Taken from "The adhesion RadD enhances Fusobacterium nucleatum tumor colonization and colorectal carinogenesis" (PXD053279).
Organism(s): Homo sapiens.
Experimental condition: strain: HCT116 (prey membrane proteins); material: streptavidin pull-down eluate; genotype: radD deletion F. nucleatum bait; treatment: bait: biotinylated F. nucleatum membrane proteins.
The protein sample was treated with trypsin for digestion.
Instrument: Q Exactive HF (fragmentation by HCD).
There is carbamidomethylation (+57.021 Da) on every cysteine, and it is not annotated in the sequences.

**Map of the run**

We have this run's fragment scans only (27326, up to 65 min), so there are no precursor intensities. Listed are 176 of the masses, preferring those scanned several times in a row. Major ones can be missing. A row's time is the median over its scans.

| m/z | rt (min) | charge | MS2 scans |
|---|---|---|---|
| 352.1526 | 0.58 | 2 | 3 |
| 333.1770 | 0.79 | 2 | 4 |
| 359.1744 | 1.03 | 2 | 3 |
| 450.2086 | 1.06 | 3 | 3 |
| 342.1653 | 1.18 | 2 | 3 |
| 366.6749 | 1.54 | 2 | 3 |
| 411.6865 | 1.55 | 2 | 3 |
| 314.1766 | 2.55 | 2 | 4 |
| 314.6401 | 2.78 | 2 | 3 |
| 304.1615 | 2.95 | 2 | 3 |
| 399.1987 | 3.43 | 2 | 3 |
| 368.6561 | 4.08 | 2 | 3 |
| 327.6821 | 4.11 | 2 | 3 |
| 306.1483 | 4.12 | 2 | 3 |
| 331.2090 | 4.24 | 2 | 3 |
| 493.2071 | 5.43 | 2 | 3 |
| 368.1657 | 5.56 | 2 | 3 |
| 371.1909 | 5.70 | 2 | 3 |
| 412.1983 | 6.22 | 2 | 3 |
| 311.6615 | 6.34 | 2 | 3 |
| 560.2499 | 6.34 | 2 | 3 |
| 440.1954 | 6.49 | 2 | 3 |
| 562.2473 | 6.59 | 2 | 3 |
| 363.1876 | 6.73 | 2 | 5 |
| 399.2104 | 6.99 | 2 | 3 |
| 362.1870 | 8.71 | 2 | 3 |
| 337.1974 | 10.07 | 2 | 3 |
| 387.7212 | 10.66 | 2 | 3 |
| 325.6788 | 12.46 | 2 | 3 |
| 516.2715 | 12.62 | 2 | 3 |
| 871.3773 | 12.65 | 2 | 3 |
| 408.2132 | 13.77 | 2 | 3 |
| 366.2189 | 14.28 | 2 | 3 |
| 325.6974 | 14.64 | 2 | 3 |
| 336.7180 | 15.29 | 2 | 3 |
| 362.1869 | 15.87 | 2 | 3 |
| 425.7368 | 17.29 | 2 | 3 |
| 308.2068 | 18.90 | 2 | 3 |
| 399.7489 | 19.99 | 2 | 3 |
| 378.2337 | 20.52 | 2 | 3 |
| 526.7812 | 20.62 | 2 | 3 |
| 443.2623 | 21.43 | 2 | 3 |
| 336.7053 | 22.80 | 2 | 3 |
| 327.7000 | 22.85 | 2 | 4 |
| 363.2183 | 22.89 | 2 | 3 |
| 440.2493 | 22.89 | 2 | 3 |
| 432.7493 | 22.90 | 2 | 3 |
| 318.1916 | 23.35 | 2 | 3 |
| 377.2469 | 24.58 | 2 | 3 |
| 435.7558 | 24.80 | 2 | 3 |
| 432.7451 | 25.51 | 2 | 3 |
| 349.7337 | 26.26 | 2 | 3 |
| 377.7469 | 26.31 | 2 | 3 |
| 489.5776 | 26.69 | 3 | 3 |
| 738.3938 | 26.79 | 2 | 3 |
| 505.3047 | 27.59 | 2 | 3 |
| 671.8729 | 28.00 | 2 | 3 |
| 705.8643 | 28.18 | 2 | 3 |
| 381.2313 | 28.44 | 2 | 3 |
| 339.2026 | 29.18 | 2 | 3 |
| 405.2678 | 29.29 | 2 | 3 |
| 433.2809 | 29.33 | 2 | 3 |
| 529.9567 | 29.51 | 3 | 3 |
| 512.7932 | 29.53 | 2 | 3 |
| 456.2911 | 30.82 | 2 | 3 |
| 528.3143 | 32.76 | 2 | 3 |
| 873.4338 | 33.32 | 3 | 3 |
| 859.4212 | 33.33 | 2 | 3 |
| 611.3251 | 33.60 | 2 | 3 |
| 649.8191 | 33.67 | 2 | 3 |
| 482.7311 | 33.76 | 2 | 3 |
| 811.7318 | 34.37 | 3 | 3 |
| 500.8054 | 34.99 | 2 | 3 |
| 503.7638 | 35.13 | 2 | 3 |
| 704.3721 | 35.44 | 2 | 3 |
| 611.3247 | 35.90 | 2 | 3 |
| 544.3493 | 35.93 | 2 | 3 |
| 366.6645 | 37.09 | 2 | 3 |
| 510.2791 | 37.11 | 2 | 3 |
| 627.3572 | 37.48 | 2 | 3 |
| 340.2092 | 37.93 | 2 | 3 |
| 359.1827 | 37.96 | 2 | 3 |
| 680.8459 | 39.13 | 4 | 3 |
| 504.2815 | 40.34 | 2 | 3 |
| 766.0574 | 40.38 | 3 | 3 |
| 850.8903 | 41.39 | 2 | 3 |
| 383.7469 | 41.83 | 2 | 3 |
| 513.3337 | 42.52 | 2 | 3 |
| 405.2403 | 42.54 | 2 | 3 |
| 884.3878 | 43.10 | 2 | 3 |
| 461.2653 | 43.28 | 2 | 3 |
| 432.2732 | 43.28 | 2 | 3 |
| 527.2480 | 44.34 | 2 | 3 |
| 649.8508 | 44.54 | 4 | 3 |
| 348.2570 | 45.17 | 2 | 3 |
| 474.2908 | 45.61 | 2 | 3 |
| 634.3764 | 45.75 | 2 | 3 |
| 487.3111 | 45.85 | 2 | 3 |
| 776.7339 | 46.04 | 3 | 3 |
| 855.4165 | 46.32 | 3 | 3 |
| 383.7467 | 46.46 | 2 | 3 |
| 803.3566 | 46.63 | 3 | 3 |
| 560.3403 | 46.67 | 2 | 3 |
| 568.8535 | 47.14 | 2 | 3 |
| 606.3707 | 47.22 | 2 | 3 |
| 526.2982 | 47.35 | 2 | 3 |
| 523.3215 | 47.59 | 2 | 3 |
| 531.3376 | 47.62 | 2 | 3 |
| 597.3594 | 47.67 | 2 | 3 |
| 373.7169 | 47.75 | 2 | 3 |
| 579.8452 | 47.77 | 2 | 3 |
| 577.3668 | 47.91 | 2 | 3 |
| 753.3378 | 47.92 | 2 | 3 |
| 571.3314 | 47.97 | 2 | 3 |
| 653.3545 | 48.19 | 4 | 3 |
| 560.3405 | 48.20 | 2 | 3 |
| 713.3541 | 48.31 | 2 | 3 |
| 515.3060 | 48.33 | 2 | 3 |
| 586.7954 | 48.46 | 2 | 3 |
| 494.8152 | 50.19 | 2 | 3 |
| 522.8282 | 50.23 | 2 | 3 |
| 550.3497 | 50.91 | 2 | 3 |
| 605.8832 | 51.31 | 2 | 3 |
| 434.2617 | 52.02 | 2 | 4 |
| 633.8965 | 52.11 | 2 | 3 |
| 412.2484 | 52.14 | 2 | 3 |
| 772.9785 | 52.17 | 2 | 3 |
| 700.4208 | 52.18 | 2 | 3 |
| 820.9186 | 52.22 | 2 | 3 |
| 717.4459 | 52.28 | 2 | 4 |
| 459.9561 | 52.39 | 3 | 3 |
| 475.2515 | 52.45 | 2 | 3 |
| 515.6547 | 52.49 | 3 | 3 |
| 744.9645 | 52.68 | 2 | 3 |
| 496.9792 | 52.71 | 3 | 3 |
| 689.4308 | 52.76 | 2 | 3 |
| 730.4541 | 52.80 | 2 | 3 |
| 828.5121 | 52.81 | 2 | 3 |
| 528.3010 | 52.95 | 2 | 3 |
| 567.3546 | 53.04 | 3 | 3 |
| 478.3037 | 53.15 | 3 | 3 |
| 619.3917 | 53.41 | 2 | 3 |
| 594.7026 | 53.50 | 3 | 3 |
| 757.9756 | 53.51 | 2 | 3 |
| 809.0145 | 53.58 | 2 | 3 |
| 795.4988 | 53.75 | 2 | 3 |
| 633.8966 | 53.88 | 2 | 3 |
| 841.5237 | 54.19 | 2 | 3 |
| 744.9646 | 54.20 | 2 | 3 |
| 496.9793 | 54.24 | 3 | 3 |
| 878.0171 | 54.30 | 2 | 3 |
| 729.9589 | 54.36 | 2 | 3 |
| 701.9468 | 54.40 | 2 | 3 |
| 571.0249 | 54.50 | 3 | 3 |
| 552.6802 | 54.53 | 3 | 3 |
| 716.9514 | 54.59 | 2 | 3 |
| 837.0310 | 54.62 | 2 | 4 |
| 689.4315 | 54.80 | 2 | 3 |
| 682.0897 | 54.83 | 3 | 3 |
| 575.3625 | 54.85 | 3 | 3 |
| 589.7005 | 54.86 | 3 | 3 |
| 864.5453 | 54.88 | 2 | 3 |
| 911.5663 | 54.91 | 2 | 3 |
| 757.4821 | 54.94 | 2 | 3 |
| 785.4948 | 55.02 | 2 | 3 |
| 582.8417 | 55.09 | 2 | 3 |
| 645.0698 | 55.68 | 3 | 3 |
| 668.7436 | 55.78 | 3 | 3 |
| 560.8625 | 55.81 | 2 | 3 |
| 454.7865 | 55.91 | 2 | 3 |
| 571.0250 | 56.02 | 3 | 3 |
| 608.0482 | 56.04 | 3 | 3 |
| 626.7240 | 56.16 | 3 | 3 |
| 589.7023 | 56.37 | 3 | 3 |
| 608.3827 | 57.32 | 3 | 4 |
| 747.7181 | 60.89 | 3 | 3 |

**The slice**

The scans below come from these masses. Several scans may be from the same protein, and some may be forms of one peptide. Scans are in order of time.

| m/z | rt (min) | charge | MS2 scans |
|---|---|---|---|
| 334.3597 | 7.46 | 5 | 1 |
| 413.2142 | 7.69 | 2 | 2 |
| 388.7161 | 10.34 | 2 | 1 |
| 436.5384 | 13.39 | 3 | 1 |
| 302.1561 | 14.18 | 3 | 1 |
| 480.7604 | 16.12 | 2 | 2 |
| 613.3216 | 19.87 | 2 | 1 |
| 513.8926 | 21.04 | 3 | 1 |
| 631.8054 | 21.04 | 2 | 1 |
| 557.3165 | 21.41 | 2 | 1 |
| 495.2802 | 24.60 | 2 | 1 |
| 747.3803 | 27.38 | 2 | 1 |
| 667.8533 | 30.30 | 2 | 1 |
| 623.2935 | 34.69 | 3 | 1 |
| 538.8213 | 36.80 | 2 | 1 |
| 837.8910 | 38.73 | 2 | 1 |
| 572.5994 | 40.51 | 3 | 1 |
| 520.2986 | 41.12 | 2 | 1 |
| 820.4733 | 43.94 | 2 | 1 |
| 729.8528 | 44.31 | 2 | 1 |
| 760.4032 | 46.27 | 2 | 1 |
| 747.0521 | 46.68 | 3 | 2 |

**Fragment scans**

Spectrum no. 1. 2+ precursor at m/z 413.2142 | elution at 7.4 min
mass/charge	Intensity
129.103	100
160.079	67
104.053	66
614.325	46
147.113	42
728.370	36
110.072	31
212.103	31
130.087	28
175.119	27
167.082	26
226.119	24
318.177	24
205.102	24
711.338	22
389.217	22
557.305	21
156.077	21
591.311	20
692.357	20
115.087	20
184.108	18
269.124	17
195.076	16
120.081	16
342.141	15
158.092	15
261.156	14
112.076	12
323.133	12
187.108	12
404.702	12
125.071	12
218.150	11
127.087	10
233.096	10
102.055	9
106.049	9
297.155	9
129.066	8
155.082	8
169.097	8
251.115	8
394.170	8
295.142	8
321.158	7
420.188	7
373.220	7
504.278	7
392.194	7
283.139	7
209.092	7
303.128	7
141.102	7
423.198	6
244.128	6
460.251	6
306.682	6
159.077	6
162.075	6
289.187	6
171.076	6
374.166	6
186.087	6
Fragment ions: y1-18 at 129.103; y1-17 at 130.087; y1 at 147.113; a2 at 184.108; b2-17 at 195.076; b2 at 212.103; GPA internal at 226.119; y2-17 at 244.128; b3-18 at 251.115; y2 at 261.156; b3 at 269.124; GPAA internal at 297.155; y3 at 318.177; y4 at 389.217; precursor-17^2+ at 404.702; b5-17 at 420.188; y5 at 460.251; y6 at 557.305; y7 at 614.325; y8-17 at 711.338; y8 at 728.370
Interpretation: PNGPAAGNK (almost certain, 99%)
Protein: Ras-related protein Rab-5C (RAB5C, P51148)

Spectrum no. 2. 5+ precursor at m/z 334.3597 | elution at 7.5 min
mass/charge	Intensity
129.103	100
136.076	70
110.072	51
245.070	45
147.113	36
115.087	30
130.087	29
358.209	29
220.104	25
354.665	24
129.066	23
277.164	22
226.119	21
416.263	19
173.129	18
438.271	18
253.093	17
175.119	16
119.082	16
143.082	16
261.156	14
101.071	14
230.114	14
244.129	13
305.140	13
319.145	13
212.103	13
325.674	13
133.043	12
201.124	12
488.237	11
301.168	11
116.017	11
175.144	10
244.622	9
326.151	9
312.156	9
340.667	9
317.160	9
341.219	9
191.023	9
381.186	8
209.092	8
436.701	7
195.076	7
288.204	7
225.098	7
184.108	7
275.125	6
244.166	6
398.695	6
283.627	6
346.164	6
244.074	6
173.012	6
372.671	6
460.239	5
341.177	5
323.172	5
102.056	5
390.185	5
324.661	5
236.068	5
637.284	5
Fragment ions: immonium Q at 101.071; immonium H at 110.072; a2 at 115.087; y1-18 at 129.103; y1-17 at 130.087; immonium C(cam) at 133.043; immonium Y at 136.076; b2 at 143.082; y1 at 147.113; y2-17 at 244.129; b5^2+ at 244.622; y2 at 261.156; y5^2+ at 301.168; b6^2+ at 326.151; AHH internal at 346.164; b7^2+ at 354.665; y3 at 358.209; y6-17^2+ at 372.671; y6^2+ at 381.186; b8^2+ at 390.185; y7-17^2+ at 436.701; a5 at 460.239; b5 at 488.237
Interpretation: AAAHHYGAQCDKPNK (almost certain, 99%)
Protein: NADH dehydrogenase [ubiquinone] 1 alpha subcomplex subunit 8 (NDUFA8, P51970)

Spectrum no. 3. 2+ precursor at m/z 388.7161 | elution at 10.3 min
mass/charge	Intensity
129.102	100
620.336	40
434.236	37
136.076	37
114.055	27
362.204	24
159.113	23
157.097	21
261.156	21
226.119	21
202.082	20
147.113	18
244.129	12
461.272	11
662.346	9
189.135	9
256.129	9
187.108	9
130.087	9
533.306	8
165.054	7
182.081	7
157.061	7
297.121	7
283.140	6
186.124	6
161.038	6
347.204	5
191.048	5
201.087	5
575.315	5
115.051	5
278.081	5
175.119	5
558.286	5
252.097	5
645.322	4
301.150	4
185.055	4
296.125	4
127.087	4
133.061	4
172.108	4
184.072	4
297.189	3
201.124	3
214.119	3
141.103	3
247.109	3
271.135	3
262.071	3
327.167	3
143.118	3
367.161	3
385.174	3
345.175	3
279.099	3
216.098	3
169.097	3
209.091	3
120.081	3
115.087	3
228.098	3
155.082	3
Fragment ions: a2 at 129.102; b2 at 157.097; y1-17 at 172.108; y1 at 189.135; b3-18 at 226.119; b3 at 244.129; VSSA internal at 345.175; y3 at 347.204; y4 at 434.236; y5 at 533.306; y6 at 620.336
Interpretation: GVSVSSAR(me) (highly likely, 90%)
Protein: Keratin, type I cytoskeletal 19 (KRT19, P08727) (or a close relative)

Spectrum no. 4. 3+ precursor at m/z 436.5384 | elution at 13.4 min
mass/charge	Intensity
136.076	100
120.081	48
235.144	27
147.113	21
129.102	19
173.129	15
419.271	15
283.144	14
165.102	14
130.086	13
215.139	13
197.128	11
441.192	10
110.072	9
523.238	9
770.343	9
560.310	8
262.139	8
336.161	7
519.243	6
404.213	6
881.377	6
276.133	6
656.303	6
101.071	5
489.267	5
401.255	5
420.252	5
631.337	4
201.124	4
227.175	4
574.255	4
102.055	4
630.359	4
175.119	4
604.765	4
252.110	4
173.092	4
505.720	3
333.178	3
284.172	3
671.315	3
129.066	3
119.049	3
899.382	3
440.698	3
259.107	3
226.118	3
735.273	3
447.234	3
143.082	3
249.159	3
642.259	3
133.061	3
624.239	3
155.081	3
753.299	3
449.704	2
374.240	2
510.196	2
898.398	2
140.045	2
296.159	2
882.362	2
Fragment ions: immonium Q at 101.071; immonium H at 110.072; immonium F at 120.081; y1-18 at 129.102; y1-17 at 130.086; immonium Y at 136.076; AA internal at 143.082; y1 at 147.113; a2 at 235.144; NH internal at 252.110; y2 at 262.139; FQ internal at 276.133; y3 at 333.178; y4 at 404.213; y8-18^2+ at 440.698; y8-17^2+ at 441.192; y8^2+ at 449.704; y5 at 519.243; y9^2+ at 523.238; y10^2+ at 604.765; y6 at 656.303; y7 at 770.343; y8-17 at 881.377; y8 at 898.398
Interpretation: VYFQNHDAADK (almost certain, 99%)
Protein: Heterogeneous nuclear ribonucleoprotein A0 (HNRNPA0, Q13151)

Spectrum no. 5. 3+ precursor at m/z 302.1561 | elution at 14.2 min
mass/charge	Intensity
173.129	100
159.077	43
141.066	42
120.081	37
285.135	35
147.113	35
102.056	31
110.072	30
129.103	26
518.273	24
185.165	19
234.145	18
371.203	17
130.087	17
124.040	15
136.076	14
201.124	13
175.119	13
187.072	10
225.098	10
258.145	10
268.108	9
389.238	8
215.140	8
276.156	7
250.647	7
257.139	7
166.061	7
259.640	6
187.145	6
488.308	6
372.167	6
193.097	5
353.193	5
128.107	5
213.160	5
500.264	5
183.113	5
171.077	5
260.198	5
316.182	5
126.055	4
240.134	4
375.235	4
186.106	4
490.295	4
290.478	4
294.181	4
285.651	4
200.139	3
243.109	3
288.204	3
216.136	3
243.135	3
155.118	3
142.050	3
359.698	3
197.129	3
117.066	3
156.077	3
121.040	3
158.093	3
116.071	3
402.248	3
Fragment ions: immonium E at 102.056; immonium H at 110.072; immonium F at 120.081; y1-18 at 129.103; y1-17 at 130.087; y1 at 147.113; a2 at 159.077; y3^2+ at 186.106; b2 at 187.072; y2-18 at 216.136; y2 at 234.145; y6^3+ at 240.134; y4^2+ at 259.640; y5^2+ at 316.182; y3-18 at 353.193; y6^2+ at 359.698; y3 at 371.203; FHS internal at 372.167; y4-18 at 500.264; y4 at 518.273
Interpretation: GESLFHSK (almost certain, 99%)
Protein: Epithelial cell adhesion molecule (EPCAM, P16422)

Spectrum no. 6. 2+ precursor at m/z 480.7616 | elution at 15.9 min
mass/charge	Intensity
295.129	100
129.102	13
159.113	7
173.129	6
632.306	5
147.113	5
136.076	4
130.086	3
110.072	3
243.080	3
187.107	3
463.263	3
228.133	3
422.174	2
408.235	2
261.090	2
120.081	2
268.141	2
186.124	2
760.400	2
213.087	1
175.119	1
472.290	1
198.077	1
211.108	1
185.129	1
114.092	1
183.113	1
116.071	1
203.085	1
Fragment ions: nothing assigned
Interpretation: unknown

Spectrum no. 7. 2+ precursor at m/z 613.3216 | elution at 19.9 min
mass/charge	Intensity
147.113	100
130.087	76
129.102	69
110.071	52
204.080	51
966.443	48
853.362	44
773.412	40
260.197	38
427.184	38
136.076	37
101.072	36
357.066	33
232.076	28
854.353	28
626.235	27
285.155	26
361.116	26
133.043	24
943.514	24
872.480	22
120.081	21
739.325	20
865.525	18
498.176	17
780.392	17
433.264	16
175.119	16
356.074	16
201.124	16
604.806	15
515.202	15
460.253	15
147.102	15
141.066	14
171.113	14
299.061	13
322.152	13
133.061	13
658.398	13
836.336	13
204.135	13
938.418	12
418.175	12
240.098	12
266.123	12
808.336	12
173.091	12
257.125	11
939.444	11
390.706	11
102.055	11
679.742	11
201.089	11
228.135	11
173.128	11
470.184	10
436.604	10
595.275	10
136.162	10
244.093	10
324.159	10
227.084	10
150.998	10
Fragment ions: immonium Q at 101.072; immonium E at 102.055; immonium H at 110.071; y1-18 at 129.102; y1-17 at 130.087; a1 at 133.043; y1 at 147.113; AE-28 internal at 173.091; AE internal at 201.089; a2 at 204.080; IN internal at 228.135; b2 at 232.076; y2 at 260.197; HQ internal at 266.123; b3 at 361.116; b7-18^2+ at 418.175; b7^2+ at 427.184; y7^2+ at 433.264; a4 at 470.184; b4 at 498.176; precursor-17^2+ at 604.806; b5 at 626.235; b6 at 739.325; b7-17 at 836.336; b7 at 853.362; y7 at 865.525; b8 at 966.443
Interpretation: CAEHQINLIK (almost certain, 99%)
Protein: Small ribosomal subunit protein eS12 (RPS12, P25398)

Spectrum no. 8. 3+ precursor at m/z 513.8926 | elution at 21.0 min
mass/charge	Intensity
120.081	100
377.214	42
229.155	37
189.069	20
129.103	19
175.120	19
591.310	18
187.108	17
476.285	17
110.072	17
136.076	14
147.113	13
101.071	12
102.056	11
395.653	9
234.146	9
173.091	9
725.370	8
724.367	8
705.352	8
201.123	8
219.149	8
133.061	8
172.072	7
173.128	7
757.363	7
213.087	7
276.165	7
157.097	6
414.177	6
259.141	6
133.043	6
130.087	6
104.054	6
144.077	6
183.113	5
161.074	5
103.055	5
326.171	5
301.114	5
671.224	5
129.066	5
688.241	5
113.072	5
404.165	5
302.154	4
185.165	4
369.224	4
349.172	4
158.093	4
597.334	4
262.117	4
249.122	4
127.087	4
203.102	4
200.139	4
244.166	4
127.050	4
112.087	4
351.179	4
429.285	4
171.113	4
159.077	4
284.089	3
Fragment ions: immonium E at 102.056; immonium H at 110.072; immonium R-17 at 112.087; immonium F at 120.081; immonium C(cam) at 133.043; y1-17 at 158.093; VT-28 internal at 173.128; y1 at 175.120; VT-18 internal at 183.113; VT internal at 201.123; TT internal at 203.102; a2 at 249.122; y2-17 at 259.141; NF internal at 262.117; y2 at 276.165; y3 at 377.214; b3 at 414.177; y4 at 476.285; y5 at 591.310; b5-17 at 671.224; b5 at 688.241; y6 at 705.352
Interpretation: FEHCNFNDVTTR (almost certain, 99%)
Protein: CD59 glycoprotein (CD59, P13987)

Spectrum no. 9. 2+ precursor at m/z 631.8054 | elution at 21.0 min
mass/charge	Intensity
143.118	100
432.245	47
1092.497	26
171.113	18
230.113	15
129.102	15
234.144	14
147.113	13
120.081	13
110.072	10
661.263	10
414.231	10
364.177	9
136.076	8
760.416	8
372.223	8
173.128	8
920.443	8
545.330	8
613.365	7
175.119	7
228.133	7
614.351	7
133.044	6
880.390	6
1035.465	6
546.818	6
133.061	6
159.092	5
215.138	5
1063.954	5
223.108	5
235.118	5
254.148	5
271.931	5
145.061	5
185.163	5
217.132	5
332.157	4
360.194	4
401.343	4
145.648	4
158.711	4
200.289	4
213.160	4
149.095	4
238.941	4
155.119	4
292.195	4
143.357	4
Fragment ions: y1-18 at 129.102; immonium C(cam) at 133.044; a2 at 143.118; y1 at 147.113; b2 at 171.113; b3 at 228.133; y2 at 234.144; y4-18 at 414.231; y4 at 432.245; y5 at 545.330; y7 at 760.416; y8 at 920.443; y9 at 1035.465; y10 at 1092.497
Interpretation: GIGDCTNLPTSK (almost certain, 99%)
Protein: Sulfide:quinone oxidoreductase, mitochondrial (SQOR, Q9Y6N5)

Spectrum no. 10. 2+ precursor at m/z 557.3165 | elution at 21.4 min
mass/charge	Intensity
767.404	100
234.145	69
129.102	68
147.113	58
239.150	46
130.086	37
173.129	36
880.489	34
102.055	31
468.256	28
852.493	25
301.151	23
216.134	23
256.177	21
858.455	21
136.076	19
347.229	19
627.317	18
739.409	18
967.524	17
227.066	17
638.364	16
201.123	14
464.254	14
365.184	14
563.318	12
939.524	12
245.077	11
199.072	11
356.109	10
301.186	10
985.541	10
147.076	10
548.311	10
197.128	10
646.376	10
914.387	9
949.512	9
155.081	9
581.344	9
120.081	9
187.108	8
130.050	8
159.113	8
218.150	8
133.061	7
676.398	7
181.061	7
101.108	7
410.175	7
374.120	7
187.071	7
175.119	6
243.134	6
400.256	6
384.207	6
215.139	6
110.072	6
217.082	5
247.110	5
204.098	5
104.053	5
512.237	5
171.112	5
Fragment ions: immonium K at 101.108; immonium E at 102.055; y1-18 at 129.102; y1-17 at 130.086; y1 at 147.113; LG internal at 171.112; LS-28 internal at 173.129; GE internal at 187.071; LS internal at 201.123; EL-28 internal at 215.139; y2-18 at 216.134; y2 at 234.145; b2-17 at 239.150; EL internal at 243.134; b2 at 256.177; y3 at 347.229; b7^2+ at 384.207; b4 at 468.256; PDLGE internal at 512.237; precursor-18^2+ at 548.311; b5 at 581.344; b6 at 638.364; y6 at 646.376; a7 at 739.409; b7 at 767.404; a8 at 852.493; y8 at 858.455; b8 at 880.489; a9 at 939.524; b9-18 at 949.512; b9 at 967.524
Interpretation: VRPDLGELSK (almost certain, 99%)
Protein: NADH dehydrogenase [ubiquinone] 1 alpha subcomplex subunit 8 (NDUFA8, P51970)

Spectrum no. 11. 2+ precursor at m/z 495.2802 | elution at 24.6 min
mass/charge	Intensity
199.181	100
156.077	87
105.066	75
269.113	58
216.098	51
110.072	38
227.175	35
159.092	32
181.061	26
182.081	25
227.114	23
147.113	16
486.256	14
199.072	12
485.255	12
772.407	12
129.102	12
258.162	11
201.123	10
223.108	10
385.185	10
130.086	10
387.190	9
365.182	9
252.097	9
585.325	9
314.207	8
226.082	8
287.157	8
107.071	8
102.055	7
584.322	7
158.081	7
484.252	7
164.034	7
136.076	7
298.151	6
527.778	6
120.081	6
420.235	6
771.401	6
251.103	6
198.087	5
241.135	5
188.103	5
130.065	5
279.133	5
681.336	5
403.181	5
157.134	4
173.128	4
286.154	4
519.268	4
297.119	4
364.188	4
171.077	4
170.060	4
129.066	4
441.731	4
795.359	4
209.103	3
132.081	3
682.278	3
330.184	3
Fragment ions: nothing assigned
Interpretation: unidentified

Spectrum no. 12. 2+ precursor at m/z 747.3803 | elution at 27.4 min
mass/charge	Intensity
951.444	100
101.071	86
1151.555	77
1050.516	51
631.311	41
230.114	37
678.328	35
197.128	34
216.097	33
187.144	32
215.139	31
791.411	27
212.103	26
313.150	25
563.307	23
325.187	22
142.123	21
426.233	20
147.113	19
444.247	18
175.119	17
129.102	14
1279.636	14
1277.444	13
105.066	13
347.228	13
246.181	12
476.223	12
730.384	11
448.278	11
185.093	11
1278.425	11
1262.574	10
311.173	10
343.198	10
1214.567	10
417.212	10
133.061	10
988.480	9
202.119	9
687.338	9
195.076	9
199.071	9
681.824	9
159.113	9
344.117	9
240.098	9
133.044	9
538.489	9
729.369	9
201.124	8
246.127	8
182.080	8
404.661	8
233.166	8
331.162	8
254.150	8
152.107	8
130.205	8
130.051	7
Fragment ions: immonium Q at 101.071; y1-18 at 129.102; immonium C(cam) at 133.044; y1 at 147.113; a2 at 187.144; b2-18 at 197.128; TV internal at 201.124; TQ-28 internal at 202.119; TQ-18 internal at 212.103; b2 at 215.139; TQ internal at 230.114; y2 at 246.181; TQT-18 internal at 313.150; b3-18 at 325.187; TQT internal at 331.162; b3 at 343.198; y3 at 347.228; b4-18 at 426.233; b4 at 444.247; y4 at 448.278; y8^2+ at 476.223; y5 at 563.307; y11-18^2+ at 631.311; y6 at 678.328; y12-18^2+ at 681.824; y7 at 791.411; y8 at 951.444; y9 at 1050.516; y10 at 1151.555; y11-17 at 1262.574; y11 at 1279.636
Interpretation: LTQTVCLDDTTVK (almost certain, 99%)
Protein: Ras-related protein Rab-5C (RAB5C, P51148) (or a close relative)

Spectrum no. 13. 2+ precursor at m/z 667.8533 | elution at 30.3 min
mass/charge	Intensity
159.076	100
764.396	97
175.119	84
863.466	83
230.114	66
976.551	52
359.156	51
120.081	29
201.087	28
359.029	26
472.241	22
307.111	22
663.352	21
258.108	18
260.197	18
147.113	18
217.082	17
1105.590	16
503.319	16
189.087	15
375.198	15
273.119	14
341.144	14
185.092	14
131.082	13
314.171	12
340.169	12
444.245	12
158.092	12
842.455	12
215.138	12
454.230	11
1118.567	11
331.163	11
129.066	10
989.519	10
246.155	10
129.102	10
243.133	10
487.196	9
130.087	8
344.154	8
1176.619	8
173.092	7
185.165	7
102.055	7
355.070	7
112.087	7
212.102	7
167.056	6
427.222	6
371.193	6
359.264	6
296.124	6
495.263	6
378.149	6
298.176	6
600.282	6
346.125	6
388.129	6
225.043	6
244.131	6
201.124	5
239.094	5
Fragment ions: immonium E at 102.055; GA internal at 129.066; y1-18 at 129.102; y1-17 at 130.087; a2 at 131.082; y1 at 147.113; b2 at 159.076; AE-28 internal at 173.092; AE internal at 201.087; VT internal at 201.124; b3-18 at 212.102; EL-28 internal at 215.138; b3 at 230.114; EL internal at 243.133; GSV internal at 244.131; GAE internal at 258.108; y2 at 260.197; AEL internal at 314.171; a4 at 331.163; b4-18 at 341.144; b4 at 359.156; y3 at 359.264; GAEL internal at 371.193; a5 at 444.245; b5-18 at 454.230; b5 at 472.241; y5 at 503.319; y6 at 663.352; y7 at 764.396; y8 at 863.466; y9 at 976.551; y10 at 1105.590; y11 at 1176.619
Interpretation: TGAELVTCGSVLK (almost certain, 99%)
Protein: Stromal cell-derived factor 2-like protein 1 (SDF2L1, Q9HCN8)

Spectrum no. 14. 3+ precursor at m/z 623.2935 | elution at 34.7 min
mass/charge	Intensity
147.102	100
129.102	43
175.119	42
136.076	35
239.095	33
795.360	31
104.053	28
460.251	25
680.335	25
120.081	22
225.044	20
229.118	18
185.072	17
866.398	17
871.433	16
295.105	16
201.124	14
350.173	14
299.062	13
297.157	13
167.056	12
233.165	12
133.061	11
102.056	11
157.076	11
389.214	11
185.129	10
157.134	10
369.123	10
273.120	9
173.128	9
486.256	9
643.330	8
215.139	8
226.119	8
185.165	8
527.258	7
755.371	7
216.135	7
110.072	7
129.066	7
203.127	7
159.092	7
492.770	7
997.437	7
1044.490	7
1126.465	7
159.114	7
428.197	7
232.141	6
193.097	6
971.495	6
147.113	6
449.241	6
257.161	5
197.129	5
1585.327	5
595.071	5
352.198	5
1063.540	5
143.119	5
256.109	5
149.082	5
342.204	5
Fragment ions: immonium E at 102.056; immonium M at 104.053; immonium Y at 136.076; y1 at 175.119; b2 at 216.135; PGA internal at 226.119; y2-17 at 273.120; PGAA internal at 297.157; b4-18 at 352.198; y3 at 389.214; PGAAM internal at 428.197; y4 at 460.251; y6 at 680.335; y7 at 795.360; y8 at 866.398; b9 at 871.433; y9 at 997.437
Interpretation: SKPGAAMVEMADGYAVDR (almost certain, 99%)
Protein: Heterogeneous nuclear ribonucleoprotein L (HNRNPL, P14866)

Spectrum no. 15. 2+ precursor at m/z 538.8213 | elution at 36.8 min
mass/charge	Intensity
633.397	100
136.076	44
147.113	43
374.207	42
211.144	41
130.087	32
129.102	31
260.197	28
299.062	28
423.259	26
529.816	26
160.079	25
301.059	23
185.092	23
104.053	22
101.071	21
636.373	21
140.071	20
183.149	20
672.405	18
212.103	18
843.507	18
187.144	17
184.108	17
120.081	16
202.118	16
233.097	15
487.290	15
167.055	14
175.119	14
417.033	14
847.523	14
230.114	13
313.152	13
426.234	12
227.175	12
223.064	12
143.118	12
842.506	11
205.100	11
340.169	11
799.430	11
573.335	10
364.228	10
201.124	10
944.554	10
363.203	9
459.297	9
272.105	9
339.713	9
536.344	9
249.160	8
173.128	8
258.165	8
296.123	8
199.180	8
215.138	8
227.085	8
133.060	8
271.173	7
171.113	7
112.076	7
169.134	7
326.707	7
Fragment ions: a1 at 101.071; y1-18 at 129.102; y1-17 at 130.087; immonium Y at 136.076; y1 at 147.113; a2 at 202.118; b2-18 at 212.103; b2 at 230.114; y2 at 260.197; b3-18 at 313.152; PLY internal at 374.207; y3 at 423.259; b4-18 at 426.234; IPLY internal at 487.290; precursor-18^2+ at 529.816; y4 at 536.344; y5 at 633.397; b6-18 at 636.373; b7-18 at 799.430; y7 at 847.523
Interpretation: QTTIPLYLK (almost certain, 99%)
Protein: NADH-ubiquinone oxidoreductase chain 5 (MT-ND5, P03915)

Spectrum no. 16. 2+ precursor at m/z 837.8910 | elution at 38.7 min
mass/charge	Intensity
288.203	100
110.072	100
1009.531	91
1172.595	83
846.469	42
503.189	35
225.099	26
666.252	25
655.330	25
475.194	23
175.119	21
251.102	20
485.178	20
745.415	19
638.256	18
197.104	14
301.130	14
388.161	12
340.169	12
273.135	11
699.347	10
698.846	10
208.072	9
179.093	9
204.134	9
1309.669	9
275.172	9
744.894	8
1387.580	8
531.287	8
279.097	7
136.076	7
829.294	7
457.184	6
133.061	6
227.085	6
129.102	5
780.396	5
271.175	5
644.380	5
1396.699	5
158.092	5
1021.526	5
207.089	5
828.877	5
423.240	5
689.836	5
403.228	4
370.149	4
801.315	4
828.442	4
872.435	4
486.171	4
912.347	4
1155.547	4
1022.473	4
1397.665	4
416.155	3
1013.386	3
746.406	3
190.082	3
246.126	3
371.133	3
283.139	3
Fragment ions: immonium H at 110.072; immonium Y at 136.076; y1-17 at 158.092; y1 at 175.119; SH-28 internal at 197.104; SH-18 internal at 207.089; SH internal at 225.099; a2 at 251.102; y2-17 at 271.175; HY-28 internal at 273.135; b2 at 279.097; y2 at 288.203; HY internal at 301.130; YSH-18 internal at 370.149; YSH internal at 388.161; y3 at 403.228; a4 at 475.194; b4-18 at 485.178; b4 at 503.189; y4 at 531.287; a5 at 638.256; y10^2+ at 655.330; b5 at 666.252; y11-18^2+ at 689.836; y11^2+ at 698.846; y11^2+ 13C at 699.347; y6 at 745.415; y7 at 846.469; b7-18 at 912.347; y8 at 1009.531; y9 at 1172.595; b11 at 1387.580
Interpretation: DYSHYYTTIQDLR (almost certain, 99%)
Protein: Keratin, type I cytoskeletal 19 (KRT19, P08727) (or a close relative)

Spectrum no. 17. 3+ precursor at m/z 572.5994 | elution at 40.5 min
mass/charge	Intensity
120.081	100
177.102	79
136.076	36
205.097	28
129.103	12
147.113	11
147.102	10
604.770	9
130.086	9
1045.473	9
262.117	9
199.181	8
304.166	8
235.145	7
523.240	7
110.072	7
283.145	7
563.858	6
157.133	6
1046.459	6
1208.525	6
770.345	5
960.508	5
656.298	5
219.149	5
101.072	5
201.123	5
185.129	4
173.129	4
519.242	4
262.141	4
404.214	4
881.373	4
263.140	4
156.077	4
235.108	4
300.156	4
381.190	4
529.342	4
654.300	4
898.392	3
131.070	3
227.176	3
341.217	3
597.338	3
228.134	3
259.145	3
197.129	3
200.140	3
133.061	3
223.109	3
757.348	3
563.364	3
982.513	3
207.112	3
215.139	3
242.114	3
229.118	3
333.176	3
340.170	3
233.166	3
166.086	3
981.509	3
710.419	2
Relative to scan 4, the neutral mass is about 408.18 Da heavier. Shared peaks include scan 4's y3, y4, y5, y6, y7, y8, y9^2+ and y10^2+.
Fragment ions: immonium Q at 101.072; immonium H at 110.072; immonium F at 120.081; y1-18 at 129.103; y1-17 at 130.086; immonium Y at 136.076; y1 at 147.113; a2 at 177.102; b2 at 205.097; VY-28 internal at 235.145; b3 at 262.117; y2 at 262.141; VY internal at 263.140; GFV internal at 304.166; y3 at 333.176; y4 at 404.214; y5 at 519.242; y9^2+ at 523.240; y10^2+ at 604.770; y11^2+ at 654.300; y6 at 656.298; y7 at 770.345; y8-17 at 881.373; y8 at 898.392; y9 at 1045.473; y10 at 1208.525
Interpretation: GFGFVYFQNHDAADK (almost certain, 99%)
Protein: Heterogeneous nuclear ribonucleoprotein A0 (HNRNPA0, Q13151)

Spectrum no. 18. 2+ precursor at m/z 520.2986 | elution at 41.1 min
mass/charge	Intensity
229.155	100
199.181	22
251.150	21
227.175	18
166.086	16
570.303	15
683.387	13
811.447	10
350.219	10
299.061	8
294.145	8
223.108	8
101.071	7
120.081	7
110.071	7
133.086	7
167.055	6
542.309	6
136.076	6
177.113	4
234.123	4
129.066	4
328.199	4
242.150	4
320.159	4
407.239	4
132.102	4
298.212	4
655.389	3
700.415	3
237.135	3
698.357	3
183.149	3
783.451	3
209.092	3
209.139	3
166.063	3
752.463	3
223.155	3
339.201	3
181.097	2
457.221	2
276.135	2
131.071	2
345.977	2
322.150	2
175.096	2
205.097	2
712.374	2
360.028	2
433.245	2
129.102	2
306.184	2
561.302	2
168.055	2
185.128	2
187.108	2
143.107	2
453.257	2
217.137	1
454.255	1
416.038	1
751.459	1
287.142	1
Fragment ions: immonium Q at 101.071; immonium H at 110.071; y1 at 132.102; immonium Y at 136.076; HV-28 internal at 209.139; a2 at 223.155; y2 at 229.155; HV internal at 237.135; LQ internal at 242.150; b2 at 251.150; VGY internal at 320.159; y3-18 at 339.201; b3 at 350.219; b4 at 407.239; VGYL internal at 433.245; HVGY internal at 457.221; a5 at 542.309; b5 at 570.303; a6 at 655.389; b6 at 683.387; a7 at 783.451; b7 at 811.447
Interpretation: LHVGYLQPL (almost certain, 99%)
Protein: Sodium/potassium-transporting ATPase subunit beta-3 (ATP1B3, P54709)

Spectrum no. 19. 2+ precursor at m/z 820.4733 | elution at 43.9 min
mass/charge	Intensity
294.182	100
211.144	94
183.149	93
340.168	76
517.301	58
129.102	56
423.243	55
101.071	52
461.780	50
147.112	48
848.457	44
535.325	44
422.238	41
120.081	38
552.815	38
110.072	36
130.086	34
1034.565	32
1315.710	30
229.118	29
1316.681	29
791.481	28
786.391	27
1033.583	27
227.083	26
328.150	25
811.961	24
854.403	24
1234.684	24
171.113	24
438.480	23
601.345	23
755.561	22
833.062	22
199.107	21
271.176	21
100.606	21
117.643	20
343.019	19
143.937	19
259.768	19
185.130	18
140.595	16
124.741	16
Fragment ions: nothing assigned
Interpretation: unknown

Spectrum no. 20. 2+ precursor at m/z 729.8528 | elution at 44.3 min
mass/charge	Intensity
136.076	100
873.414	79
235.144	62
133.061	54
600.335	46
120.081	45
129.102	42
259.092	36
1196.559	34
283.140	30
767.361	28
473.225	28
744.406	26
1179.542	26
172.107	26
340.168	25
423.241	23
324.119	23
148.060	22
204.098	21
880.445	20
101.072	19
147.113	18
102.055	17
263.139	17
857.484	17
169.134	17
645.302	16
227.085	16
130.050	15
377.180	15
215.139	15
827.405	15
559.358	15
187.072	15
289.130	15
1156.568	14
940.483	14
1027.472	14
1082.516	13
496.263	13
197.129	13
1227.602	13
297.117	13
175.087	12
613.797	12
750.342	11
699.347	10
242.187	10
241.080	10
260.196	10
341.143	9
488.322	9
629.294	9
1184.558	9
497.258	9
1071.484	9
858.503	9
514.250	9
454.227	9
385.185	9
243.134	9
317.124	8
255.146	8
Fragment ions: nothing assigned
Interpretation: unknown

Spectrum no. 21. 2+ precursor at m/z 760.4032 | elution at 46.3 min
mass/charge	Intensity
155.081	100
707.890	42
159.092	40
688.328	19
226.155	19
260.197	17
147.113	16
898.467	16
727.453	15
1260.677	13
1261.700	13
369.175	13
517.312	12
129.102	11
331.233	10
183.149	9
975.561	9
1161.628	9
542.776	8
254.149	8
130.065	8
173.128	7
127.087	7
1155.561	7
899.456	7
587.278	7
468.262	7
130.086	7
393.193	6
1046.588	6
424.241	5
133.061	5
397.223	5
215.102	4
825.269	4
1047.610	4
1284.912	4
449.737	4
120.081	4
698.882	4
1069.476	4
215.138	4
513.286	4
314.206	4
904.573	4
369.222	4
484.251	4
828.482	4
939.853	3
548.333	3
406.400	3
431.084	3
Fragment ions: nothing assigned
Interpretation: none found

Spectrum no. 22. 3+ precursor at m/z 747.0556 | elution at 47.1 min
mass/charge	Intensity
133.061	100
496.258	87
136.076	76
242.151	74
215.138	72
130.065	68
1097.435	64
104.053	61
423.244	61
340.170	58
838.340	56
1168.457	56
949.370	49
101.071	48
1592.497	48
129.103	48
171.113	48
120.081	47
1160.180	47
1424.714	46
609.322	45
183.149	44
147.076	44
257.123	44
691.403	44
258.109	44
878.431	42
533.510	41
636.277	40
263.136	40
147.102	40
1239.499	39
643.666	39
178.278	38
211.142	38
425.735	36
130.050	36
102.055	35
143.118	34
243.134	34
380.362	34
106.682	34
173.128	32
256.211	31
Fragment ions: nothing assigned
Interpretation: no peptide assigned

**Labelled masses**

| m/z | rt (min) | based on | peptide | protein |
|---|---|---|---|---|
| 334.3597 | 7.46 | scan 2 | AAAHHYGAQCDKPNK | NDUFA8 |
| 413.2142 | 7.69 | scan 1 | PNGPAAGNK | RAB5C |
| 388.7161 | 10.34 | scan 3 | GVSVSSAR(me) | KRT19 (or a close relative) |
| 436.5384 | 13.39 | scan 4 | VYFQNHDAADK | HNRNPA0 |
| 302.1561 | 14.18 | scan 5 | GESLFHSK | EPCAM |
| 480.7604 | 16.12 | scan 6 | not assigned | - |
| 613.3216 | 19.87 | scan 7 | CAEHQINLIK | RPS12 |
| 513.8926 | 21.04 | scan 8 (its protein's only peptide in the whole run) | FEHCNFNDVTTR | CD59 (rests on one peptide) |
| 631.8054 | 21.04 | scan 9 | GIGDCTNLPTSK | SQOR |
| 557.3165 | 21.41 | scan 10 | VRPDLGELSK | NDUFA8 |
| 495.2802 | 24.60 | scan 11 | not assigned | - |
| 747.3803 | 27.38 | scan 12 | LTQTVCLDDTTVK | RAB5C (or a close relative) |
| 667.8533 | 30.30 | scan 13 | TGAELVTCGSVLK | SDF2L1 |
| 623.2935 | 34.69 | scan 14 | SKPGAAMVEMADGYAVDR | HNRNPL |
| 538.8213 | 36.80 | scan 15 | QTTIPLYLK | MT-ND5 |
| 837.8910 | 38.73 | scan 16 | DYSHYYTTIQDLR | KRT19 (or a close relative) |
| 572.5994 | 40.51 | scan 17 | GFGFVYFQNHDAADK | HNRNPA0 |
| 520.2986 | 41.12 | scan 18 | LHVGYLQPL | ATP1B3 |
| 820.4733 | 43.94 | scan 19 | not assigned | - |
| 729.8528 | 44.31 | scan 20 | not assigned | - |
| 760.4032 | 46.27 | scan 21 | not assigned | - |
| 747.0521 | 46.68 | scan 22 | not assigned | - |

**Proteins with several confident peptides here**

- Scans 1 and 12: 2 peptides of Ras-related protein Rab-5C (RAB5C, P51148). These scans cover residues 10-18 and 59-71 of its 216 residues. 1 of the peptides could also come from a close relative.
- Scans 2 and 10: 2 peptides of NADH dehydrogenase [ubiquinone] 1 alpha subcomplex subunit 8 (NDUFA8, P51970). These scans cover residues 27-41 and 118-127 of its 172 residues.
- Scans 3 and 16: 2 peptides of Keratin, type I cytoskeletal 19 (KRT19, P08727). These scans cover residues 44-51 and 126-138 of its 400 residues.
- Scans 4 and 17: 2 peptides of Heterogeneous nuclear ribonucleoprotein A0 (HNRNPA0, Q13151). These scans cover residues 140-154 of its 305 residues.